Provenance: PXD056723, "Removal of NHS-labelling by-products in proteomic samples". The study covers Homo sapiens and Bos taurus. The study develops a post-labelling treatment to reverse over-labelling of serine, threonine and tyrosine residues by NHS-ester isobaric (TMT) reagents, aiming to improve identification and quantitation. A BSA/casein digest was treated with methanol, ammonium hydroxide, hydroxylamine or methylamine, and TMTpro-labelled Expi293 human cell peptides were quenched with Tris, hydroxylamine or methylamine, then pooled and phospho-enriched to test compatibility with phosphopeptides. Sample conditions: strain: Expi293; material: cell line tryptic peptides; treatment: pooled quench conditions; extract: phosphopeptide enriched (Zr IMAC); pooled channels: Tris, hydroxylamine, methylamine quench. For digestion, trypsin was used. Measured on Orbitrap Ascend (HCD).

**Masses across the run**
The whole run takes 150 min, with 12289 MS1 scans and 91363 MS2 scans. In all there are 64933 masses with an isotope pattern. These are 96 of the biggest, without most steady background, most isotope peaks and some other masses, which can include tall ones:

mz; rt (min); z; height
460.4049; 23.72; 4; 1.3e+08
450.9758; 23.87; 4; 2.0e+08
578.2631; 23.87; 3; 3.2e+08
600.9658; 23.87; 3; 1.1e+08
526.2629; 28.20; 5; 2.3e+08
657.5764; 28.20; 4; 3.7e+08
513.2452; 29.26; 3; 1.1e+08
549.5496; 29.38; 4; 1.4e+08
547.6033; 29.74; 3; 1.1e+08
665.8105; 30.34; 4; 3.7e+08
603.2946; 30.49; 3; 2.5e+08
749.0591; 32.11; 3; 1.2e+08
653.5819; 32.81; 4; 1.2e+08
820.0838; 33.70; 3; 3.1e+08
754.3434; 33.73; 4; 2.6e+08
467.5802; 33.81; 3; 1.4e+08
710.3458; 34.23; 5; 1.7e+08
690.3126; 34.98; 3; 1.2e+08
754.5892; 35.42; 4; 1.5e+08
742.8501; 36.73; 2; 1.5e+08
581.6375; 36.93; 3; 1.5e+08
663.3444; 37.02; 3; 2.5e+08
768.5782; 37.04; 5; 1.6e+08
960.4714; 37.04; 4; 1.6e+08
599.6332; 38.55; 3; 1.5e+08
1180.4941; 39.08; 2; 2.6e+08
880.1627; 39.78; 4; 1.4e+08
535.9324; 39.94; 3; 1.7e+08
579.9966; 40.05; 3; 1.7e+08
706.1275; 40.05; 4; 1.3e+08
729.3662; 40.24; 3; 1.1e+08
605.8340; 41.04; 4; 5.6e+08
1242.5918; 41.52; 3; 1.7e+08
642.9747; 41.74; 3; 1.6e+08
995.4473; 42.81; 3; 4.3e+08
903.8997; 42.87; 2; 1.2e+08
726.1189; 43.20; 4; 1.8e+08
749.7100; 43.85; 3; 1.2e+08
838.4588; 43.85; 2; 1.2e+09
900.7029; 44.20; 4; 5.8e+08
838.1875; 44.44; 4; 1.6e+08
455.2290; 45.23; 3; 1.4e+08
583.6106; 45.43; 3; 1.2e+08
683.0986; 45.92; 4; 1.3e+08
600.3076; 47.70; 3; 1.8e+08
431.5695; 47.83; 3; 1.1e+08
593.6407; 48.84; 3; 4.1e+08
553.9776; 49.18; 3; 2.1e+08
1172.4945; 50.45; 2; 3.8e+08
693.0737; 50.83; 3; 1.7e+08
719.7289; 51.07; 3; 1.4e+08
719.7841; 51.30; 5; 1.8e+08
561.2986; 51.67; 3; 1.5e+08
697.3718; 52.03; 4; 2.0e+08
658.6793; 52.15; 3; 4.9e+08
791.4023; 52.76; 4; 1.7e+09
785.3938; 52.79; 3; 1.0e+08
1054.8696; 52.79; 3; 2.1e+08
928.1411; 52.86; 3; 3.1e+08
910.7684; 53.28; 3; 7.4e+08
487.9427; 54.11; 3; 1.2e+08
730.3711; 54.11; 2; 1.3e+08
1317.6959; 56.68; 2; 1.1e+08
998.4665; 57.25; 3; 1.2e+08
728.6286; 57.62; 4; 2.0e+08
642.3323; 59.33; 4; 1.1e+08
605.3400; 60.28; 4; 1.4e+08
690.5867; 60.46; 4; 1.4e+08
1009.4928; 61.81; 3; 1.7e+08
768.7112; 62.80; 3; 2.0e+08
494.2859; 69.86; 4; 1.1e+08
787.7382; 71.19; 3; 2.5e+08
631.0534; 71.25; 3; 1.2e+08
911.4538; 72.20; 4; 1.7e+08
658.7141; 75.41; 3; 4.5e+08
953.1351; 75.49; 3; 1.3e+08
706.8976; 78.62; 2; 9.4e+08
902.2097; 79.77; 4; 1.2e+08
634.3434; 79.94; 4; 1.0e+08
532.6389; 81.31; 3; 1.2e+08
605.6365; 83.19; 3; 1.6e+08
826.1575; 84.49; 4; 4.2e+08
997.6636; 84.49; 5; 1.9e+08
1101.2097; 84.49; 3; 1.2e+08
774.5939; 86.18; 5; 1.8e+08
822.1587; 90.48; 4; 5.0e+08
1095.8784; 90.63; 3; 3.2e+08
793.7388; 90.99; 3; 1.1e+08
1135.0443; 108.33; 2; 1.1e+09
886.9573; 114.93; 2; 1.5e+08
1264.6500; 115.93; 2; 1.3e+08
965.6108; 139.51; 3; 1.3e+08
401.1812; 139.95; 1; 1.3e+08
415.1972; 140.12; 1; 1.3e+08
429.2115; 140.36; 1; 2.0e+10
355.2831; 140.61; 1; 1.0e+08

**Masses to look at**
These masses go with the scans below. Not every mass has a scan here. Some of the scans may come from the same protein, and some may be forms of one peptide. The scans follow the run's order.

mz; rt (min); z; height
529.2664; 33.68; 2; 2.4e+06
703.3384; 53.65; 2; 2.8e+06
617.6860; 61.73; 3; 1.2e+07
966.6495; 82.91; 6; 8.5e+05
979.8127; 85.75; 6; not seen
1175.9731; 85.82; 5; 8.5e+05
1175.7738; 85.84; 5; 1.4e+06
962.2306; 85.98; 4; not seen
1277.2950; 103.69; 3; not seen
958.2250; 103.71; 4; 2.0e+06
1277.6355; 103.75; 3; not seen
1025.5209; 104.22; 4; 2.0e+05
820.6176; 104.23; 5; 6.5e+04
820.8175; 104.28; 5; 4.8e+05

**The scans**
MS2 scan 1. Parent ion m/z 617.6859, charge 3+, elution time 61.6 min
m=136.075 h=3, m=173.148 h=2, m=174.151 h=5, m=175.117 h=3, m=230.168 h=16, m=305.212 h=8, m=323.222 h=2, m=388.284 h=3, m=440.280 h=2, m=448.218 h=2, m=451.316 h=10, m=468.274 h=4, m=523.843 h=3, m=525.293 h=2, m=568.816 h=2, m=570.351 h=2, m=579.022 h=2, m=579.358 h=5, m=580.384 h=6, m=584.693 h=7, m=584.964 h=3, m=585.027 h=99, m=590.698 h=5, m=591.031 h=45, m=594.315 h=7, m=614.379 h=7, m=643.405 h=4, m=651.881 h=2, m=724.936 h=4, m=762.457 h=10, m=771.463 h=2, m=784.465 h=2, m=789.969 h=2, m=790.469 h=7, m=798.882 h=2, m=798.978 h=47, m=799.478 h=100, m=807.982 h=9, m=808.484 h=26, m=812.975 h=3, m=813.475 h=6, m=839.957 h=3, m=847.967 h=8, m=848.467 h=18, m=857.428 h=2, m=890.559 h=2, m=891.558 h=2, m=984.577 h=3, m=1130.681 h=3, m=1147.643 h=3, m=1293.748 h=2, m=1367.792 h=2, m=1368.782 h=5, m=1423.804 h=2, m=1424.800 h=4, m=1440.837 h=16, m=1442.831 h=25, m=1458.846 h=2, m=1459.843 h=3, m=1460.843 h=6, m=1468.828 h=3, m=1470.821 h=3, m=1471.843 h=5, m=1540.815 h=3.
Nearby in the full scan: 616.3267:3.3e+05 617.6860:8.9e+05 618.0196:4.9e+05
Explained peaks: y1 +K[TMTpro] (451.316); y2 +Y (614.379); y3^2+ +K[TMTpro] (523.843); y4^2+ +L (580.384); b1 +[TMTpro]-Y (468.274); b2 +G (525.293); y6-98^2+ (643.405); b3-98 (594.315); b5-98^2+ (570.351); b6-98^2+ (651.881); a1 (440.280); parent-98^3+ (585.027); immonium Y (136.075); cleaved tag (305.212)
Possible peptides: {"[TMTpro]-YGS[Phospho]LK[TMTpro]YK[TMTpro]": "99%"}

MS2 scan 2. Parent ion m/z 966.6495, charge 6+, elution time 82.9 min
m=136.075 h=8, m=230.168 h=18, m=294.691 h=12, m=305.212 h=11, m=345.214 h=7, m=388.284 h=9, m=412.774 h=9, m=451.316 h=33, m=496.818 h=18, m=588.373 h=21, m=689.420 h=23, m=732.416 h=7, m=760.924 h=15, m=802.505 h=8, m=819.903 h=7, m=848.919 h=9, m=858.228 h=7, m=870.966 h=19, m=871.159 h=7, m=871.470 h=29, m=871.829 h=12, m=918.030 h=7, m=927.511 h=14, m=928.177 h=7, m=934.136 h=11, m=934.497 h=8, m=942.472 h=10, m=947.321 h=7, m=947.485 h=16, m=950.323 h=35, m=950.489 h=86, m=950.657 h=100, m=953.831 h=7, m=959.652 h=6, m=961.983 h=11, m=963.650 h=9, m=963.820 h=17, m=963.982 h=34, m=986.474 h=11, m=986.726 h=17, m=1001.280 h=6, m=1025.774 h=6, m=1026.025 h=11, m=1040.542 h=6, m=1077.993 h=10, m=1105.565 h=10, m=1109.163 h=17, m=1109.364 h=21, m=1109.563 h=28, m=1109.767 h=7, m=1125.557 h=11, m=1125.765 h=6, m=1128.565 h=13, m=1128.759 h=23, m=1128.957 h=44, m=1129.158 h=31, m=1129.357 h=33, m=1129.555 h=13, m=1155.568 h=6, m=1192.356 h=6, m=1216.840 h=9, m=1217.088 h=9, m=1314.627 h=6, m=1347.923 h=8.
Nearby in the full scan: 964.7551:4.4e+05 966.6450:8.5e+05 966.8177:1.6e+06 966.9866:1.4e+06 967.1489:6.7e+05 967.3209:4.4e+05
Explained peaks: y1 +K[TMTpro] (451.316); y2 +H (588.373); y2^2+ (294.691); y3 +T (689.420); y3^2+ (345.214); y4 +L (802.505); y11^2+ (819.903); b2^2+ +[TMTpro]-SK[TMTpro] (412.774); b4^2+ +PA (496.818); b9^2+ (732.416); b10^2+ +G (760.924); b12^2+ +YG (870.966); b13^2+ +I (927.511); b17^3+ (871.159); parent-17^6+ (963.650); immonium Y (136.075); cleaved tag (305.212); b12^2+ iso1 (871.470); parent-17^6+ iso1 (963.820); parent-17^6+ iso2 (963.982)
Possible peptides: {"[TMTpro]-SK[TMTpro]PAPSESAGYGIPLK[TMTpro]DGDEK[TMTpro]T[Phospho]DEEAEGPYSDNEMLTHK[TMTpro] picked at isotope +1": "45%", "[TMTpro]-SK[TMTpro]PAPSESAGYGIPLK[TMTpro]DGDEK[TMTpro]TDEEAEGPYS[Phospho]DNEMLTHK[TMTpro] picked at isotope +1": "20%", "[TMTpro]-SK[TMTpro]PAPSESAGYGIPLK[TMTpro]DGDEK[TMTpro]TDEEAEGPY[Phospho]SDNEMLTHK[TMTpro] picked at isotope +1": "20%", "[TMTpro]-SK[TMTpro]PAPSESAGYGIPLK[TMTpro]DGDEK[TMTpro]T[Phospho]DEEAEGPYSDN[Deamidated]EMLTHK[TMTpro]": "5%"}

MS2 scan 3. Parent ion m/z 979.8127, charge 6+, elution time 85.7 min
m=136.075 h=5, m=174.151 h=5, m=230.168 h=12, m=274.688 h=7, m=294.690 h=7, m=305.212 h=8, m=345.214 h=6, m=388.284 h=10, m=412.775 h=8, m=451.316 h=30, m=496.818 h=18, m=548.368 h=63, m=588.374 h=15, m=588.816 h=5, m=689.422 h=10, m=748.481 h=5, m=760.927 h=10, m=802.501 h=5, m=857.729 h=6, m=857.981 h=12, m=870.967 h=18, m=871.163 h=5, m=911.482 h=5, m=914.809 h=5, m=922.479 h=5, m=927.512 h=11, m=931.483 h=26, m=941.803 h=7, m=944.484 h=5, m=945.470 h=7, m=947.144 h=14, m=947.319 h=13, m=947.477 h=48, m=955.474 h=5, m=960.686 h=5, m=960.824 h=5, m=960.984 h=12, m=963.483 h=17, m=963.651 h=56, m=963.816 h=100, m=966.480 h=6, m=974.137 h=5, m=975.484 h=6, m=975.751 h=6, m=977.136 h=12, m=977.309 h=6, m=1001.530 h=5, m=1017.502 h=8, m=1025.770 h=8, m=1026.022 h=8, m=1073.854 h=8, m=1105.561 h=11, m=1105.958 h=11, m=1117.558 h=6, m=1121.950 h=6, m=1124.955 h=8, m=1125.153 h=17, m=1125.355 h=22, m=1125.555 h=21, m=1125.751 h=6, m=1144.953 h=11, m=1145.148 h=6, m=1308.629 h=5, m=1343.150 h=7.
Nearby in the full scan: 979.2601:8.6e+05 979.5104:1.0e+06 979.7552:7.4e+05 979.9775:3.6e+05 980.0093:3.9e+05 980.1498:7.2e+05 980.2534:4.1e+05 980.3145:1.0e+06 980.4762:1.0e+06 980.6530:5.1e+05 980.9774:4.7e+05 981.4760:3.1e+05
Explained peaks: y1 +K[TMTpro] (451.316); y2 +H (588.374); y2^2+ (294.690); y3 +T (689.422); y3^2+ (345.214); y4 +L (802.501); y7^2+ +NEM (588.816); b2^2+ +[TMTpro]-SK[TMTpro] (412.775); b4^2+ +PA (496.818); b10^2+ (760.927); b12^2+ +YG (870.967); b13^2+ +I (927.512); b17^3+ (871.163); parent-98^6+ (963.483); immonium Y (136.075); cleaved tag (305.212); parent-98^6+ iso1 (963.651); parent-98^6+ iso2 (963.816)
Possible peptides: {"[TMTpro]-SK[TMTpro]PAPSESAGYGIPLK[TMTpro]DGDEK[TMTpro]T[Phospho]DEEAEGPYS[Phospho]DNEMLTHK[TMTpro]": "40%", "[TMTpro]-SK[TMTpro]PAPSESAGYGIPLK[TMTpro]DGDEK[TMTpro]TDEEAEGPY[Phospho]S[Phospho]DNEMLTHK[TMTpro]": "30%", "[TMTpro]-SK[TMTpro]PAPSESAGYGIPLK[TMTpro]DGDEK[TMTpro]T[Phospho]DEEAEGPY[Phospho]SDNEMLTHK[TMTpro]": "15%"}

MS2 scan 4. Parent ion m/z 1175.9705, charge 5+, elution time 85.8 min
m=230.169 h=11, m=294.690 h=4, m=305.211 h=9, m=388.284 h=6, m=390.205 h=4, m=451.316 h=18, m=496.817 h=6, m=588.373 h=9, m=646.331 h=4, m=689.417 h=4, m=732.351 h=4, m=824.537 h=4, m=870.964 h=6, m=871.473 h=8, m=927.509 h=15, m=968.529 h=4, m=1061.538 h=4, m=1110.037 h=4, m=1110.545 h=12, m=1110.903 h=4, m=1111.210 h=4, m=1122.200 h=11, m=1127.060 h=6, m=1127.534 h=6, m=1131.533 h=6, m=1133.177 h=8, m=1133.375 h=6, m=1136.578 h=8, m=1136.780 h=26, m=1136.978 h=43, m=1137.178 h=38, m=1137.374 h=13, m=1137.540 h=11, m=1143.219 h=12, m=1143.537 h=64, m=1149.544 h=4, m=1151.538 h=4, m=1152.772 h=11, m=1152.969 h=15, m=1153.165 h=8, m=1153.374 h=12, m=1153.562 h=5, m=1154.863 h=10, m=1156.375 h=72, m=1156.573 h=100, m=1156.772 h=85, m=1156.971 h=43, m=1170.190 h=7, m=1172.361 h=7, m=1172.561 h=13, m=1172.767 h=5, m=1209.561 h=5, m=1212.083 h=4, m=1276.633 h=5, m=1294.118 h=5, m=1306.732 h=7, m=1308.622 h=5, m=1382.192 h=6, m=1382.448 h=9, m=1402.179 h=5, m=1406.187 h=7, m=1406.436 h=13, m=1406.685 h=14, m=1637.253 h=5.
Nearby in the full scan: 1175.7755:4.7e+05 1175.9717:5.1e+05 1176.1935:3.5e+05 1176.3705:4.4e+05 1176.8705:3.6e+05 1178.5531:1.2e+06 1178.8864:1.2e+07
Explained peaks: y1 +K[TMTpro] (451.316); y2 +H (588.373); y2^2+ (294.690); y3 +T (689.417); y8^2+ (646.331); b2 +[TMTpro]-SK[TMTpro] (824.537); b4^2+ +PA (496.817); b12^2+ (870.964); b13^2+ +I (927.509); cleaved tag (305.211); b12^2+ iso1 (871.473)
Possible peptides: {"[TMTpro]-SK[TMTpro]PAPSESAGYGIPLK[TMTpro]DGDEK[TMTpro]T[Phospho]DEEAEGPYS[Phospho]DNEMLTHK[TMTpro] picked at isotope +2": "25%", "[TMTpro]-SK[TMTpro]PAPSESAGYGIPLK[TMTpro]DGDEK[TMTpro]TDEEAEGPY[Phospho]S[Phospho]DNEMLTHK[TMTpro] picked at isotope +2": "15%", "[TMTpro]-SK[TMTpro]PAPSESAGYGIPLK[TMTpro]DGDEK[TMTpro]T[Phospho]DEEAEGPY[Phospho]SDNEMLTHK[TMTpro] picked at isotope +2": "5%"}

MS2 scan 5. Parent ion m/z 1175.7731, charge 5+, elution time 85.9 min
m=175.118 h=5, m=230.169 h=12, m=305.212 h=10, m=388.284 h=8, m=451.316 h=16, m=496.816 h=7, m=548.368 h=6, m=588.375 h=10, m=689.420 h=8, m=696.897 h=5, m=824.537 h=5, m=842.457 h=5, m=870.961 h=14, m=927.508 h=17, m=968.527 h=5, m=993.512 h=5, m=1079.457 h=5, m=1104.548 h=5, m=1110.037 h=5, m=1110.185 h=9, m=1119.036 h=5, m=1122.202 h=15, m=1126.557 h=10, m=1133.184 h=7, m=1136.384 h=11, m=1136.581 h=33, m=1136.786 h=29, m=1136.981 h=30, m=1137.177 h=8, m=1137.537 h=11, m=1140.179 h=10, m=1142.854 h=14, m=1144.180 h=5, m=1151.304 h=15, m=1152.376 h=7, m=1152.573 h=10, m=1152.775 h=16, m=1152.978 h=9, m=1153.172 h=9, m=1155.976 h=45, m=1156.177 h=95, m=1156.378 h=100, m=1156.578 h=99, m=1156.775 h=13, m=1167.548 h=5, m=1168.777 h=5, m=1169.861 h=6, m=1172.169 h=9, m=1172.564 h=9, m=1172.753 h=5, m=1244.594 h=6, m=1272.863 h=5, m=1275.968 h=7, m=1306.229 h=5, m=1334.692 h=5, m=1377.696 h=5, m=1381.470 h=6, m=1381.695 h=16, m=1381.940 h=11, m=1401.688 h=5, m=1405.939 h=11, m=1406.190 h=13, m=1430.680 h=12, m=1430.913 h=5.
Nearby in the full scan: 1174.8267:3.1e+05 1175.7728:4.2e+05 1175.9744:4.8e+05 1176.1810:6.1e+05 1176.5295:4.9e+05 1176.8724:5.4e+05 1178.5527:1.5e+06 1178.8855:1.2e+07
Explained peaks: y1 +K[TMTpro] (451.316); y2 +H (588.375); y3 +T (689.420); b2 +[TMTpro]-SK[TMTpro] (824.537); b4^2+ +PA (496.816); b8^2+ (696.897); b11^2+ +AGY (842.457); b12^2+ +G (870.961); b13^2+ +I (927.508); b17^2+ (1306.229); parent-98^5+ (1155.976); parent-17^5+ (1172.169); cleaved tag (305.212); parent-98^5+ iso1 (1156.177); parent-98^5+ iso2 (1156.378); parent-98^5+ iso3 (1156.578)
Possible peptides: {"[TMTpro]-SK[TMTpro]PAPSESAGYGIPLK[TMTpro]DGDEK[TMTpro]T[Phospho]DEEAEGPYS[Phospho]DNEMLTHK[TMTpro] picked at isotope +1": "35%", "[TMTpro]-SK[TMTpro]PAPSESAGYGIPLK[TMTpro]DGDEK[TMTpro]TDEEAEGPY[Phospho]S[Phospho]DNEMLTHK[TMTpro] picked at isotope +1": "30%", "[TMTpro]-SK[TMTpro]PAPSESAGYGIPLK[TMTpro]DGDEK[TMTpro]T[Phospho]DEEAEGPY[Phospho]SDNEMLTHK[TMTpro] picked at isotope +1": "15%"}

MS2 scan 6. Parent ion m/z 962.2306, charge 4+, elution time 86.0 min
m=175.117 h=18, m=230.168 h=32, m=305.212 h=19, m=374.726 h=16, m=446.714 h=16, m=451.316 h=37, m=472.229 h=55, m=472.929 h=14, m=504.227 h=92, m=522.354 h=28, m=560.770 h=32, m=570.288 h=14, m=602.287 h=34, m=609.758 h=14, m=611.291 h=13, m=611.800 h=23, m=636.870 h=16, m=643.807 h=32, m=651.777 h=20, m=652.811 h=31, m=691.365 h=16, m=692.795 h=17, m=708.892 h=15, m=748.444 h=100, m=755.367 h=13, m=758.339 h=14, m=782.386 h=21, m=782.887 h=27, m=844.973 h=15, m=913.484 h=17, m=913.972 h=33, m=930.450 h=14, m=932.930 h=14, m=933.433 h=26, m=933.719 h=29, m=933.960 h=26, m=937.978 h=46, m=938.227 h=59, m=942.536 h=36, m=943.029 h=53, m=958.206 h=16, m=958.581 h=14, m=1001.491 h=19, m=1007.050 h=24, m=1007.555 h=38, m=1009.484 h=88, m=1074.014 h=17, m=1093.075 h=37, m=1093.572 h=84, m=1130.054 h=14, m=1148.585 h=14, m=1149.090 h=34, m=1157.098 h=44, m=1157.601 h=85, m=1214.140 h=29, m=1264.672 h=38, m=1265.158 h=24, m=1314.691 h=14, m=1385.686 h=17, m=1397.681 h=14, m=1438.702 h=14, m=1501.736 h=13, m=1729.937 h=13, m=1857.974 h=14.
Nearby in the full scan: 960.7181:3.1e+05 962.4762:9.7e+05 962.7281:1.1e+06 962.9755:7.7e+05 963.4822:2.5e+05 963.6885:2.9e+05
Explained peaks: y1 +K[TMTpro] (451.316); y2 +A (522.354); y4 +PE (748.444); y4^2+ (374.726); y6 +PL (958.581); y14^2+ (942.536); y15^2+ +E (1007.050); y17^2+ +GD (1093.075); y18^2+ +Q (1157.098); y21^2+ +TTI (1314.691); b7^2+ (609.758); y18-17^2+ (1148.585); b4-98 (755.367); b5-98^2+ (446.714); b6-98^2+ (504.227); b7-98^2+ (560.770); b8-98^2+ (611.291); b10-18^2+ (758.339); b11-98^2+ (782.386); b14-98^2+ (932.930); cleaved tag (305.212); b11-98^2+ iso1 (782.887); b14-98^2+ iso1 (933.433); y14^2+ iso1 (943.029); y15^2+ iso1 (1007.555); y17^2+ iso1 (1093.572); y18-17^2+ iso1 (1149.090); y18^2+ iso1 (1157.601)
Possible peptides: {"[TMTpro]-S[Phospho]FSM[Oxidation]HDLTTIQGDEPVGQRPYQPLPEAK[TMTpro]": "55%", "[TMTpro]-SFS[Phospho]M[Oxidation]HDLTTIQGDEPVGQRPYQPLPEAK[TMTpro]": "30%"}

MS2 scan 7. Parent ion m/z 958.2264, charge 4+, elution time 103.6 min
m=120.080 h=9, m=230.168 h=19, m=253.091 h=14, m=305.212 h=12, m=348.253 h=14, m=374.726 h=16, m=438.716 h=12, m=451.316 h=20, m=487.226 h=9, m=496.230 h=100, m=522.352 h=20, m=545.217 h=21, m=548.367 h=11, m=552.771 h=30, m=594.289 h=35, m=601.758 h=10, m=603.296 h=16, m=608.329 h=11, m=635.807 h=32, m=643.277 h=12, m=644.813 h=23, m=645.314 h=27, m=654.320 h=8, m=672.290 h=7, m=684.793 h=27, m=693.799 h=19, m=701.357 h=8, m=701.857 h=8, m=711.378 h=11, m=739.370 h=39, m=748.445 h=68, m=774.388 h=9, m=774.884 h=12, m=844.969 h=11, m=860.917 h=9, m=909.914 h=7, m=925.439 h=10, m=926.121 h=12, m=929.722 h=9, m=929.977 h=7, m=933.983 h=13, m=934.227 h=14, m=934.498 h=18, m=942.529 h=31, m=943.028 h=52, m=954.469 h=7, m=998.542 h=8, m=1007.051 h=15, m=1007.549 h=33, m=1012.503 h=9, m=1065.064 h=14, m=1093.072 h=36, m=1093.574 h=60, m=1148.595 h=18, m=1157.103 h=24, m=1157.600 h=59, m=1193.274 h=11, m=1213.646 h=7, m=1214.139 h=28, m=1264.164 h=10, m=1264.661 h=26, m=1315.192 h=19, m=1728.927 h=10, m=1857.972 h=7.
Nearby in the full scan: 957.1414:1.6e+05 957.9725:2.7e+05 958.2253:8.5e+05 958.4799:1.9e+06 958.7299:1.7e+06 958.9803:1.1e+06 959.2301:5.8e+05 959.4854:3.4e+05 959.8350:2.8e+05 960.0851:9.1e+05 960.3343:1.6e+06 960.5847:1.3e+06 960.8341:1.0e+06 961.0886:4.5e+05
Explained peaks: y1 +K[TMTpro] (451.316); y2 +A (522.352); y4 +PE (748.445); y4^2+ (374.726); y14^2+ (942.529); y15^2+ +E (1007.051); y17^2+ +GD (1093.072); y18^2+ +Q (1157.103); y19^2+ +I (1213.646); y20^2+ +T (1264.164); b6^2+ (545.217); b7^2+ +L (601.758); y15-17^2+ (998.542); y18-17^2+ (1148.595); b3-98 (608.329); b4-98 (739.370); b5-98^2+ (438.716); b6-98^2+ (496.230); b7-98^2+ (552.771); b8-98^2+ (603.296); b8-18^2+ (643.277); b9-18^2+ (693.799); b11-98^2+ (774.388); internal-HD (253.091); immonium F (120.080); cleaved tag (305.212); b11-98^2+ iso1 (774.884); y14^2+ iso1 (943.028); y15^2+ iso1 (1007.549); y17^2+ iso1 (1093.574); y18^2+ iso1 (1157.600); y20^2+ iso1 (1264.661)
Possible peptides: {"[TMTpro]-S[Phospho]FSMHDLTTIQGDEPVGQRPYQPLPEAK[TMTpro]": "60%", "[TMTpro]-SFS[Phospho]MHDLTTIQGDEPVGQRPYQPLPEAK[TMTpro]": "40%"}

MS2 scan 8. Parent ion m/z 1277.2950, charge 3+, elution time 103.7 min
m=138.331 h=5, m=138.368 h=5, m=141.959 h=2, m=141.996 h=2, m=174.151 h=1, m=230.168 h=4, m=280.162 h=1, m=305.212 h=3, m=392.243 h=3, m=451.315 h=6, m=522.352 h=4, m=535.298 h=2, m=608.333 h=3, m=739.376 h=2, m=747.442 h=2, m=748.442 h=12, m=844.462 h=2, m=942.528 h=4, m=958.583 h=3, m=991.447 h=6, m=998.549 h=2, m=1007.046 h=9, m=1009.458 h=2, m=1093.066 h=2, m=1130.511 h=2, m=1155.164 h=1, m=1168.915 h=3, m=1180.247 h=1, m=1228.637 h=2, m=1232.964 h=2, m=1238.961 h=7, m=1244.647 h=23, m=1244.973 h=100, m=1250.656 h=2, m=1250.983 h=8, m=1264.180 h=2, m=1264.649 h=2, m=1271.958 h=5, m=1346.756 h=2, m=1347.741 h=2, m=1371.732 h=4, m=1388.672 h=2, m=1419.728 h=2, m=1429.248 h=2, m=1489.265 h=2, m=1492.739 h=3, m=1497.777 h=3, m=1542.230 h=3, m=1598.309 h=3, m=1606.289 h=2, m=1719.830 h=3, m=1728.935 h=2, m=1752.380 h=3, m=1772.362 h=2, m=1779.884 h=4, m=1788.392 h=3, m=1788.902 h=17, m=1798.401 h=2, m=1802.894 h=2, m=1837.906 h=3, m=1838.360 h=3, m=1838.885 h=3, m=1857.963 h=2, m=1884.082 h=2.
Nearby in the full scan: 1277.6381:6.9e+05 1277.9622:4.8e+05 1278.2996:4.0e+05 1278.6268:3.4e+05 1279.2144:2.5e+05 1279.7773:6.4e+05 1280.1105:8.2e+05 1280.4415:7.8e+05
Explained peaks: y1 +K[TMTpro] (451.315); y2 +A (522.352); y4 +PE (748.442); y6 +PL (958.583); y9 +PYQ (1346.756); y12^2+ +GQR (844.462); y14 +PV (1884.082); y14^2+ (942.528); y15^2+ +E (1007.046); y17^2+ +GD (1093.066); y20^2+ +TIQ (1264.180); y27^2+ (1719.830); b1 +[TMTpro]-S (392.243); y15-17^2+ (998.549); b3-98 (608.333); b4-98 (739.376); b6-98 (991.447); b10-98 (1419.728); b24-98^2+ (1492.739); parent-98^3+ (1244.647); cleaved tag (305.212)
Possible peptides: {"[TMTpro]-SFS[Phospho]MHDLTTIQGDEPVGQRPYQPLPEAK[TMTpro]": "70%", "[TMTpro]-SFSMHDLT[Phospho]TIQGDEPVGQRPYQPLPEAK[TMTpro]": "15%", "[TMTpro]-S[Phospho]FSMHDLTTIQGDEPVGQRPYQPLPEAK[TMTpro]": "5%"}

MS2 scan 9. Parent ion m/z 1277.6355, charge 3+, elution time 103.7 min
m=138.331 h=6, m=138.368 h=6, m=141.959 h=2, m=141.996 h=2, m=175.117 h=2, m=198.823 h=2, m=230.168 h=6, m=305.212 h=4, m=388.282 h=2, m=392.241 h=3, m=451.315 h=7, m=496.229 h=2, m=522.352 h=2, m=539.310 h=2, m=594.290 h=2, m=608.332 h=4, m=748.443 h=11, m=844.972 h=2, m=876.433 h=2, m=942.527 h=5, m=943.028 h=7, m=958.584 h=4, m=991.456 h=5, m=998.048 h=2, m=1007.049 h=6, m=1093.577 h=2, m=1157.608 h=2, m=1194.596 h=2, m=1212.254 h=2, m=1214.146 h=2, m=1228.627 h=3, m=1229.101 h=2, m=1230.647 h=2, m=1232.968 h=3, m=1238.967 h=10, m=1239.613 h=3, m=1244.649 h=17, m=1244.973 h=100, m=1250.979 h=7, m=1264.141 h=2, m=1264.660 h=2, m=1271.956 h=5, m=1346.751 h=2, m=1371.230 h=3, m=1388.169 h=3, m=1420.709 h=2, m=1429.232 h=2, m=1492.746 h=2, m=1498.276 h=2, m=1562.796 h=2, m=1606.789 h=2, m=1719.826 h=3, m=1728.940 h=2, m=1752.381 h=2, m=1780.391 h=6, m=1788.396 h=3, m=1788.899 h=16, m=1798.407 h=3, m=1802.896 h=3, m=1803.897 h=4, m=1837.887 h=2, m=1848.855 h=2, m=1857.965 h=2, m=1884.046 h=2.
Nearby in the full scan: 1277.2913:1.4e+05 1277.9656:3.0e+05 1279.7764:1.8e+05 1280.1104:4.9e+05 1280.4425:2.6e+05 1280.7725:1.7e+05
Explained peaks: y1 +K[TMTpro] (451.315); y2 +A (522.352); y4 +PE (748.443); y6 +PL (958.584); y9 +PYQ (1346.751); y14 (1884.046); y14^2+ (942.527); y15^2+ +E (1007.049); y22^2+ (1371.230); y25^2+ +MHD (1562.796); y27^2+ +FS[Phospho] (1719.826); b1 +[TMTpro]-S (392.241); b2 +F (539.310); y15-18^2+ (998.048); b3-98 (608.332); b5-98 (876.433); b6-98 (991.456); b6-98^2+ (496.229); b14-98 (1848.855); b24-98^2+ (1492.746); parent-98^3+ (1244.649); cleaved tag (305.212); y14^2+ iso1 (943.028); parent-98^3+ iso1 (1244.973)
Possible peptides: {"[TMTpro]-SFS[Phospho]MHDLTTIQGDEPVGQRPYQPLPEAK[TMTpro] picked at isotope +1": "85%"}

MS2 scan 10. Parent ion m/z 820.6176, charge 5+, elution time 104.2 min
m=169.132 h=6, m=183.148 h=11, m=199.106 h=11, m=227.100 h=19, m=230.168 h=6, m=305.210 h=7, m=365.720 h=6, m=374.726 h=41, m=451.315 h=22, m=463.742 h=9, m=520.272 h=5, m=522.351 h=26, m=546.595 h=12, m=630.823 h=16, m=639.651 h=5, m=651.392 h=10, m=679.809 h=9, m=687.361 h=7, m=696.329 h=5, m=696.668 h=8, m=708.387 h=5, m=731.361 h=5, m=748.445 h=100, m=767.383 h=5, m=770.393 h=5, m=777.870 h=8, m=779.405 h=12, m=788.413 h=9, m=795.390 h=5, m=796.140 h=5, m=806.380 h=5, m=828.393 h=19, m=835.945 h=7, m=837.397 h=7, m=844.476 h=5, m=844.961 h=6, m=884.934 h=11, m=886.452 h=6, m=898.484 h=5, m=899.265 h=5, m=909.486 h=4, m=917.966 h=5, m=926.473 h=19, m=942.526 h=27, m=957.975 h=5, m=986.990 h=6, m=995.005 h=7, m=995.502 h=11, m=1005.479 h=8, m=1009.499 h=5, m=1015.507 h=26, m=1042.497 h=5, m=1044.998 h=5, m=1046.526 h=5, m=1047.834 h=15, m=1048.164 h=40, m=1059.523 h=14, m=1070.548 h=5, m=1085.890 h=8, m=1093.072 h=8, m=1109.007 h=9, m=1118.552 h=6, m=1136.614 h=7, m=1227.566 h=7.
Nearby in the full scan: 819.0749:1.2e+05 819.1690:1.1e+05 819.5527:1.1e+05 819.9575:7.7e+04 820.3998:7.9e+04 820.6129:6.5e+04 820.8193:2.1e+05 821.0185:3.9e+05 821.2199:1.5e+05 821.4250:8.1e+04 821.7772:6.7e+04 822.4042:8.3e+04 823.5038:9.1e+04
Explained peaks: y1 +K[TMTpro] (451.315); y2 +A (522.351); y3 +E (651.392); y4 +P (748.445); y4^2+ (374.726); y14^2+ (942.526); y17^2+ +GDE (1093.072); b8^2+ (679.809); b11^2+ +LTT (837.397); b13^2+ +IQ (957.975); b15^3+ +GD (696.329); b24^3+ (1047.834); y4-18^2+ (365.720); b8-98^2+ (630.823); b9-98^2+ (687.361); b10-18^2+ (777.870); b11-98^2+ (788.413); b11-18^2+ (828.393); b12-18^2+ (884.934); b15-98^2+ (995.005); b16-98^2+ (1059.523); internal-EP-28 (199.106); internal-EP (227.100); cleaved tag (305.210); b15^3+ iso1 (696.668); b15-98^2+ iso1 (995.502); b24^3+ iso1 (1048.164)
Possible peptides: {"[TMTpro]-LRSFS[Phospho]MHDLTTIQGDEPVGQRPYQPLPEAK[TMTpro]": "60%", "[TMTpro]-LRS[Phospho]FSMHDLTTIQGDEPVGQRPYQPLPEAK[TMTpro]": "30%"}

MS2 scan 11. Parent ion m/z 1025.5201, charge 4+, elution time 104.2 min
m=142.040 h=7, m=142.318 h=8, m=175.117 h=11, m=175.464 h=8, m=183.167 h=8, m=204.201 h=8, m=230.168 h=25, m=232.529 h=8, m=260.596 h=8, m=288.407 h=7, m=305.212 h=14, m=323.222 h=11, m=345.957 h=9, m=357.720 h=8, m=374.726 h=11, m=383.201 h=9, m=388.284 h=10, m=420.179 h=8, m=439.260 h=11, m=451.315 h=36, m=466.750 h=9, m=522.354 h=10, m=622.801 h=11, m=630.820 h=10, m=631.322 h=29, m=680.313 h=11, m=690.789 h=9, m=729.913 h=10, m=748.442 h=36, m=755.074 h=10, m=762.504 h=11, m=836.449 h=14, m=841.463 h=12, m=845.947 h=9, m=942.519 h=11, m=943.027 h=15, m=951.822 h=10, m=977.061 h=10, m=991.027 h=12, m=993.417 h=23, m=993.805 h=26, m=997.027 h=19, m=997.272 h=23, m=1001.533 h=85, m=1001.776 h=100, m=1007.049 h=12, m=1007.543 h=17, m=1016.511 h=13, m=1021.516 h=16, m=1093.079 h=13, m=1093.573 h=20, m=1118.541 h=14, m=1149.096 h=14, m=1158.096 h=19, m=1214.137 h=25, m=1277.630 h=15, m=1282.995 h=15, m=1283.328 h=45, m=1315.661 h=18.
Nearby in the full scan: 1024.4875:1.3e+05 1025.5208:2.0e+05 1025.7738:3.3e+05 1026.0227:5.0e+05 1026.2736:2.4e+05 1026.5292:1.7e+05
Explained peaks: y1 +K[TMTpro] (451.315); y2 +A (522.354); y4 +PE (748.442); y4^2+ (374.726); y14^2+ (942.519); y15^2+ +E (1007.049); y17^2+ +GD (1093.079); b5-98^2+ (439.260); b8-98^2+ (630.820); cleaved tag (305.212); y14^2+ iso1 (943.027); y15^2+ iso1 (1007.543); y17^2+ iso1 (1093.573)
Possible peptides: {"[TMTpro]-LRSFS[Phospho]MHDLTTIQGDEPVGQRPYQPLPEAK[TMTpro]": "50%", "[TMTpro]-LRS[Phospho]FSMHDLTTIQGDEPVGQRPYQPLPEAK[TMTpro]": "40%"}

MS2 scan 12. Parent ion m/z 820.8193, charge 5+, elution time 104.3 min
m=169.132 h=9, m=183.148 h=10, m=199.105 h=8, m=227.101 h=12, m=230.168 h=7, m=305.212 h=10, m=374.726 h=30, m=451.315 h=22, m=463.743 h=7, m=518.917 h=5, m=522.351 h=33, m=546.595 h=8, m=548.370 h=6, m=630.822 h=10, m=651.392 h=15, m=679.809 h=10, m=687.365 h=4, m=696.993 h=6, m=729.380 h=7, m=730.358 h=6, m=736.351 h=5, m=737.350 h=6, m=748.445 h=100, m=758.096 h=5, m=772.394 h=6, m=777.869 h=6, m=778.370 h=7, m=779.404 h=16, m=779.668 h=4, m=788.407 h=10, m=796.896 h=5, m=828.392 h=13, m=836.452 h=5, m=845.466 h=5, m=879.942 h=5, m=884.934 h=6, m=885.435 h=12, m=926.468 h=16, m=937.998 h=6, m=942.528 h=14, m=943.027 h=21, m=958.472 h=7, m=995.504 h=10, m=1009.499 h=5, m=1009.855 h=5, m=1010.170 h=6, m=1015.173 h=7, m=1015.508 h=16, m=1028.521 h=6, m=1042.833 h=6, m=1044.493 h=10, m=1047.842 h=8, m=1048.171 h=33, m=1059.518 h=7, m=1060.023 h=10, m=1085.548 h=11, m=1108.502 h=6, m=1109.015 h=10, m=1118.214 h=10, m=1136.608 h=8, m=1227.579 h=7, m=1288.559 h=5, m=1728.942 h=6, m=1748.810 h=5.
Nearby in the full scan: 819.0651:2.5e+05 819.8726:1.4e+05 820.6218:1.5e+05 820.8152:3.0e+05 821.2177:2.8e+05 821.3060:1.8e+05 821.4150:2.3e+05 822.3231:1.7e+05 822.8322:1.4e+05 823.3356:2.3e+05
Explained peaks: y1 +K[TMTpro] (451.315); y2 +A (522.351); y3 +E (651.392); y4 +P (748.445); y4^2+ (374.726); y14^2+ (942.528); b8^2+ (679.809); b9^2+ +L (736.351); b16^2+ (1108.502); b8-98^2+ (630.822); b9-98^2+ (687.365); b10-18^2+ (777.869); b11-98^2+ (788.407); b11-18^2+ (828.392); b12-18^2+ (884.934); b16-98^2+ (1059.518); internal-EP-28 (199.105); internal-EP (227.101); cleaved tag (305.212); b10-18^2+ iso1 (778.370); b12-18^2+ iso1 (885.435); y14^2+ iso1 (943.027); b16-98^2+ iso1 (1060.023)
Possible peptides: {"[TMTpro]-LRSFS[Phospho]MHDLTTIQGDEPVGQRPYQPLPEAK[TMTpro] picked at isotope +1": "55%", "[TMTpro]-LRS[Phospho]FSMHDLTTIQGDEPVGQRPYQPLPEAK[TMTpro] picked at isotope +1": "30%", "[TMTpro]-LRS[Phospho]FSMHDLTTIQ[Deamidated]GDEPVGQRPYQPLPEAK[TMTpro]": "5%"}

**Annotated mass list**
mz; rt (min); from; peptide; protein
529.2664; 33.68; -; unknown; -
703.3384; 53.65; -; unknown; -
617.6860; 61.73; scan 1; [TMTpro]-YGS[Phospho]LK[TMTpro]YK[TMTpro]; REEP3
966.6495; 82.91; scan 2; [TMTpro]-SK[TMTpro]PAPSESAGYGIPLK[TMTpro]DGDEK[TMTpro]T[Phospho]DEEAEGPYSDNEMLTHK[TMTpro] picked at isotope +1 (modification uncertain); REEP3
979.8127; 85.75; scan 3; [TMTpro]-SK[TMTpro]PAPSESAGYGIPLK[TMTpro]DGDEK[TMTpro]T[Phospho]DEEAEGPYS[Phospho]DNEMLTHK[TMTpro] (site uncertain); REEP3
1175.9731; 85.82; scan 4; [TMTpro]-SK[TMTpro]PAPSESAGYGIPLK[TMTpro]DGDEK[TMTpro]T[Phospho]DEEAEGPYS[Phospho]DNEMLTHK[TMTpro] picked at isotope +2 (only a guess); REEP3, if the peptide is right
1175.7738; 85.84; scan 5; [TMTpro]-SK[TMTpro]PAPSESAGYGIPLK[TMTpro]DGDEK[TMTpro]T[Phospho]DEEAEGPYS[Phospho]DNEMLTHK[TMTpro] picked at isotope +1 (only a guess); REEP3, if the peptide is right
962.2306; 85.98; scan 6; [TMTpro]-S[Phospho]FSM[Oxidation]HDLTTIQGDEPVGQRPYQPLPEAK[TMTpro] (site uncertain); REEP3
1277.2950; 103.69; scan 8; [TMTpro]-SFS[Phospho]MHDLTTIQGDEPVGQRPYQPLPEAK[TMTpro] (site uncertain); REEP3
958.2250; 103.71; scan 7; [TMTpro]-S[Phospho]FSMHDLTTIQGDEPVGQRPYQPLPEAK[TMTpro] (site uncertain); REEP3
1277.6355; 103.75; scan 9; [TMTpro]-SFS[Phospho]MHDLTTIQGDEPVGQRPYQPLPEAK[TMTpro] picked at isotope +1; REEP3
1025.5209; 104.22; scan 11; [TMTpro]-LRSFS[Phospho]MHDLTTIQGDEPVGQRPYQPLPEAK[TMTpro] (site uncertain); REEP3
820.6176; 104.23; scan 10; [TMTpro]-LRSFS[Phospho]MHDLTTIQGDEPVGQRPYQPLPEAK[TMTpro] (site uncertain); REEP3
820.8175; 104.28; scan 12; [TMTpro]-LRSFS[Phospho]MHDLTTIQGDEPVGQRPYQPLPEAK[TMTpro] picked at isotope +1 (modification uncertain); REEP3

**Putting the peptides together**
- Scans 1, 2, 3, 6, 7, 8, 9, 10, 11 and 12: 4 peptides of Receptor expression-enhancing protein 3 (REEP3, Q6NUK4). These scans cover residues 148-177, 180-218 and 240-246 of its 255 residues. Scans 4 and 5 may belong here too.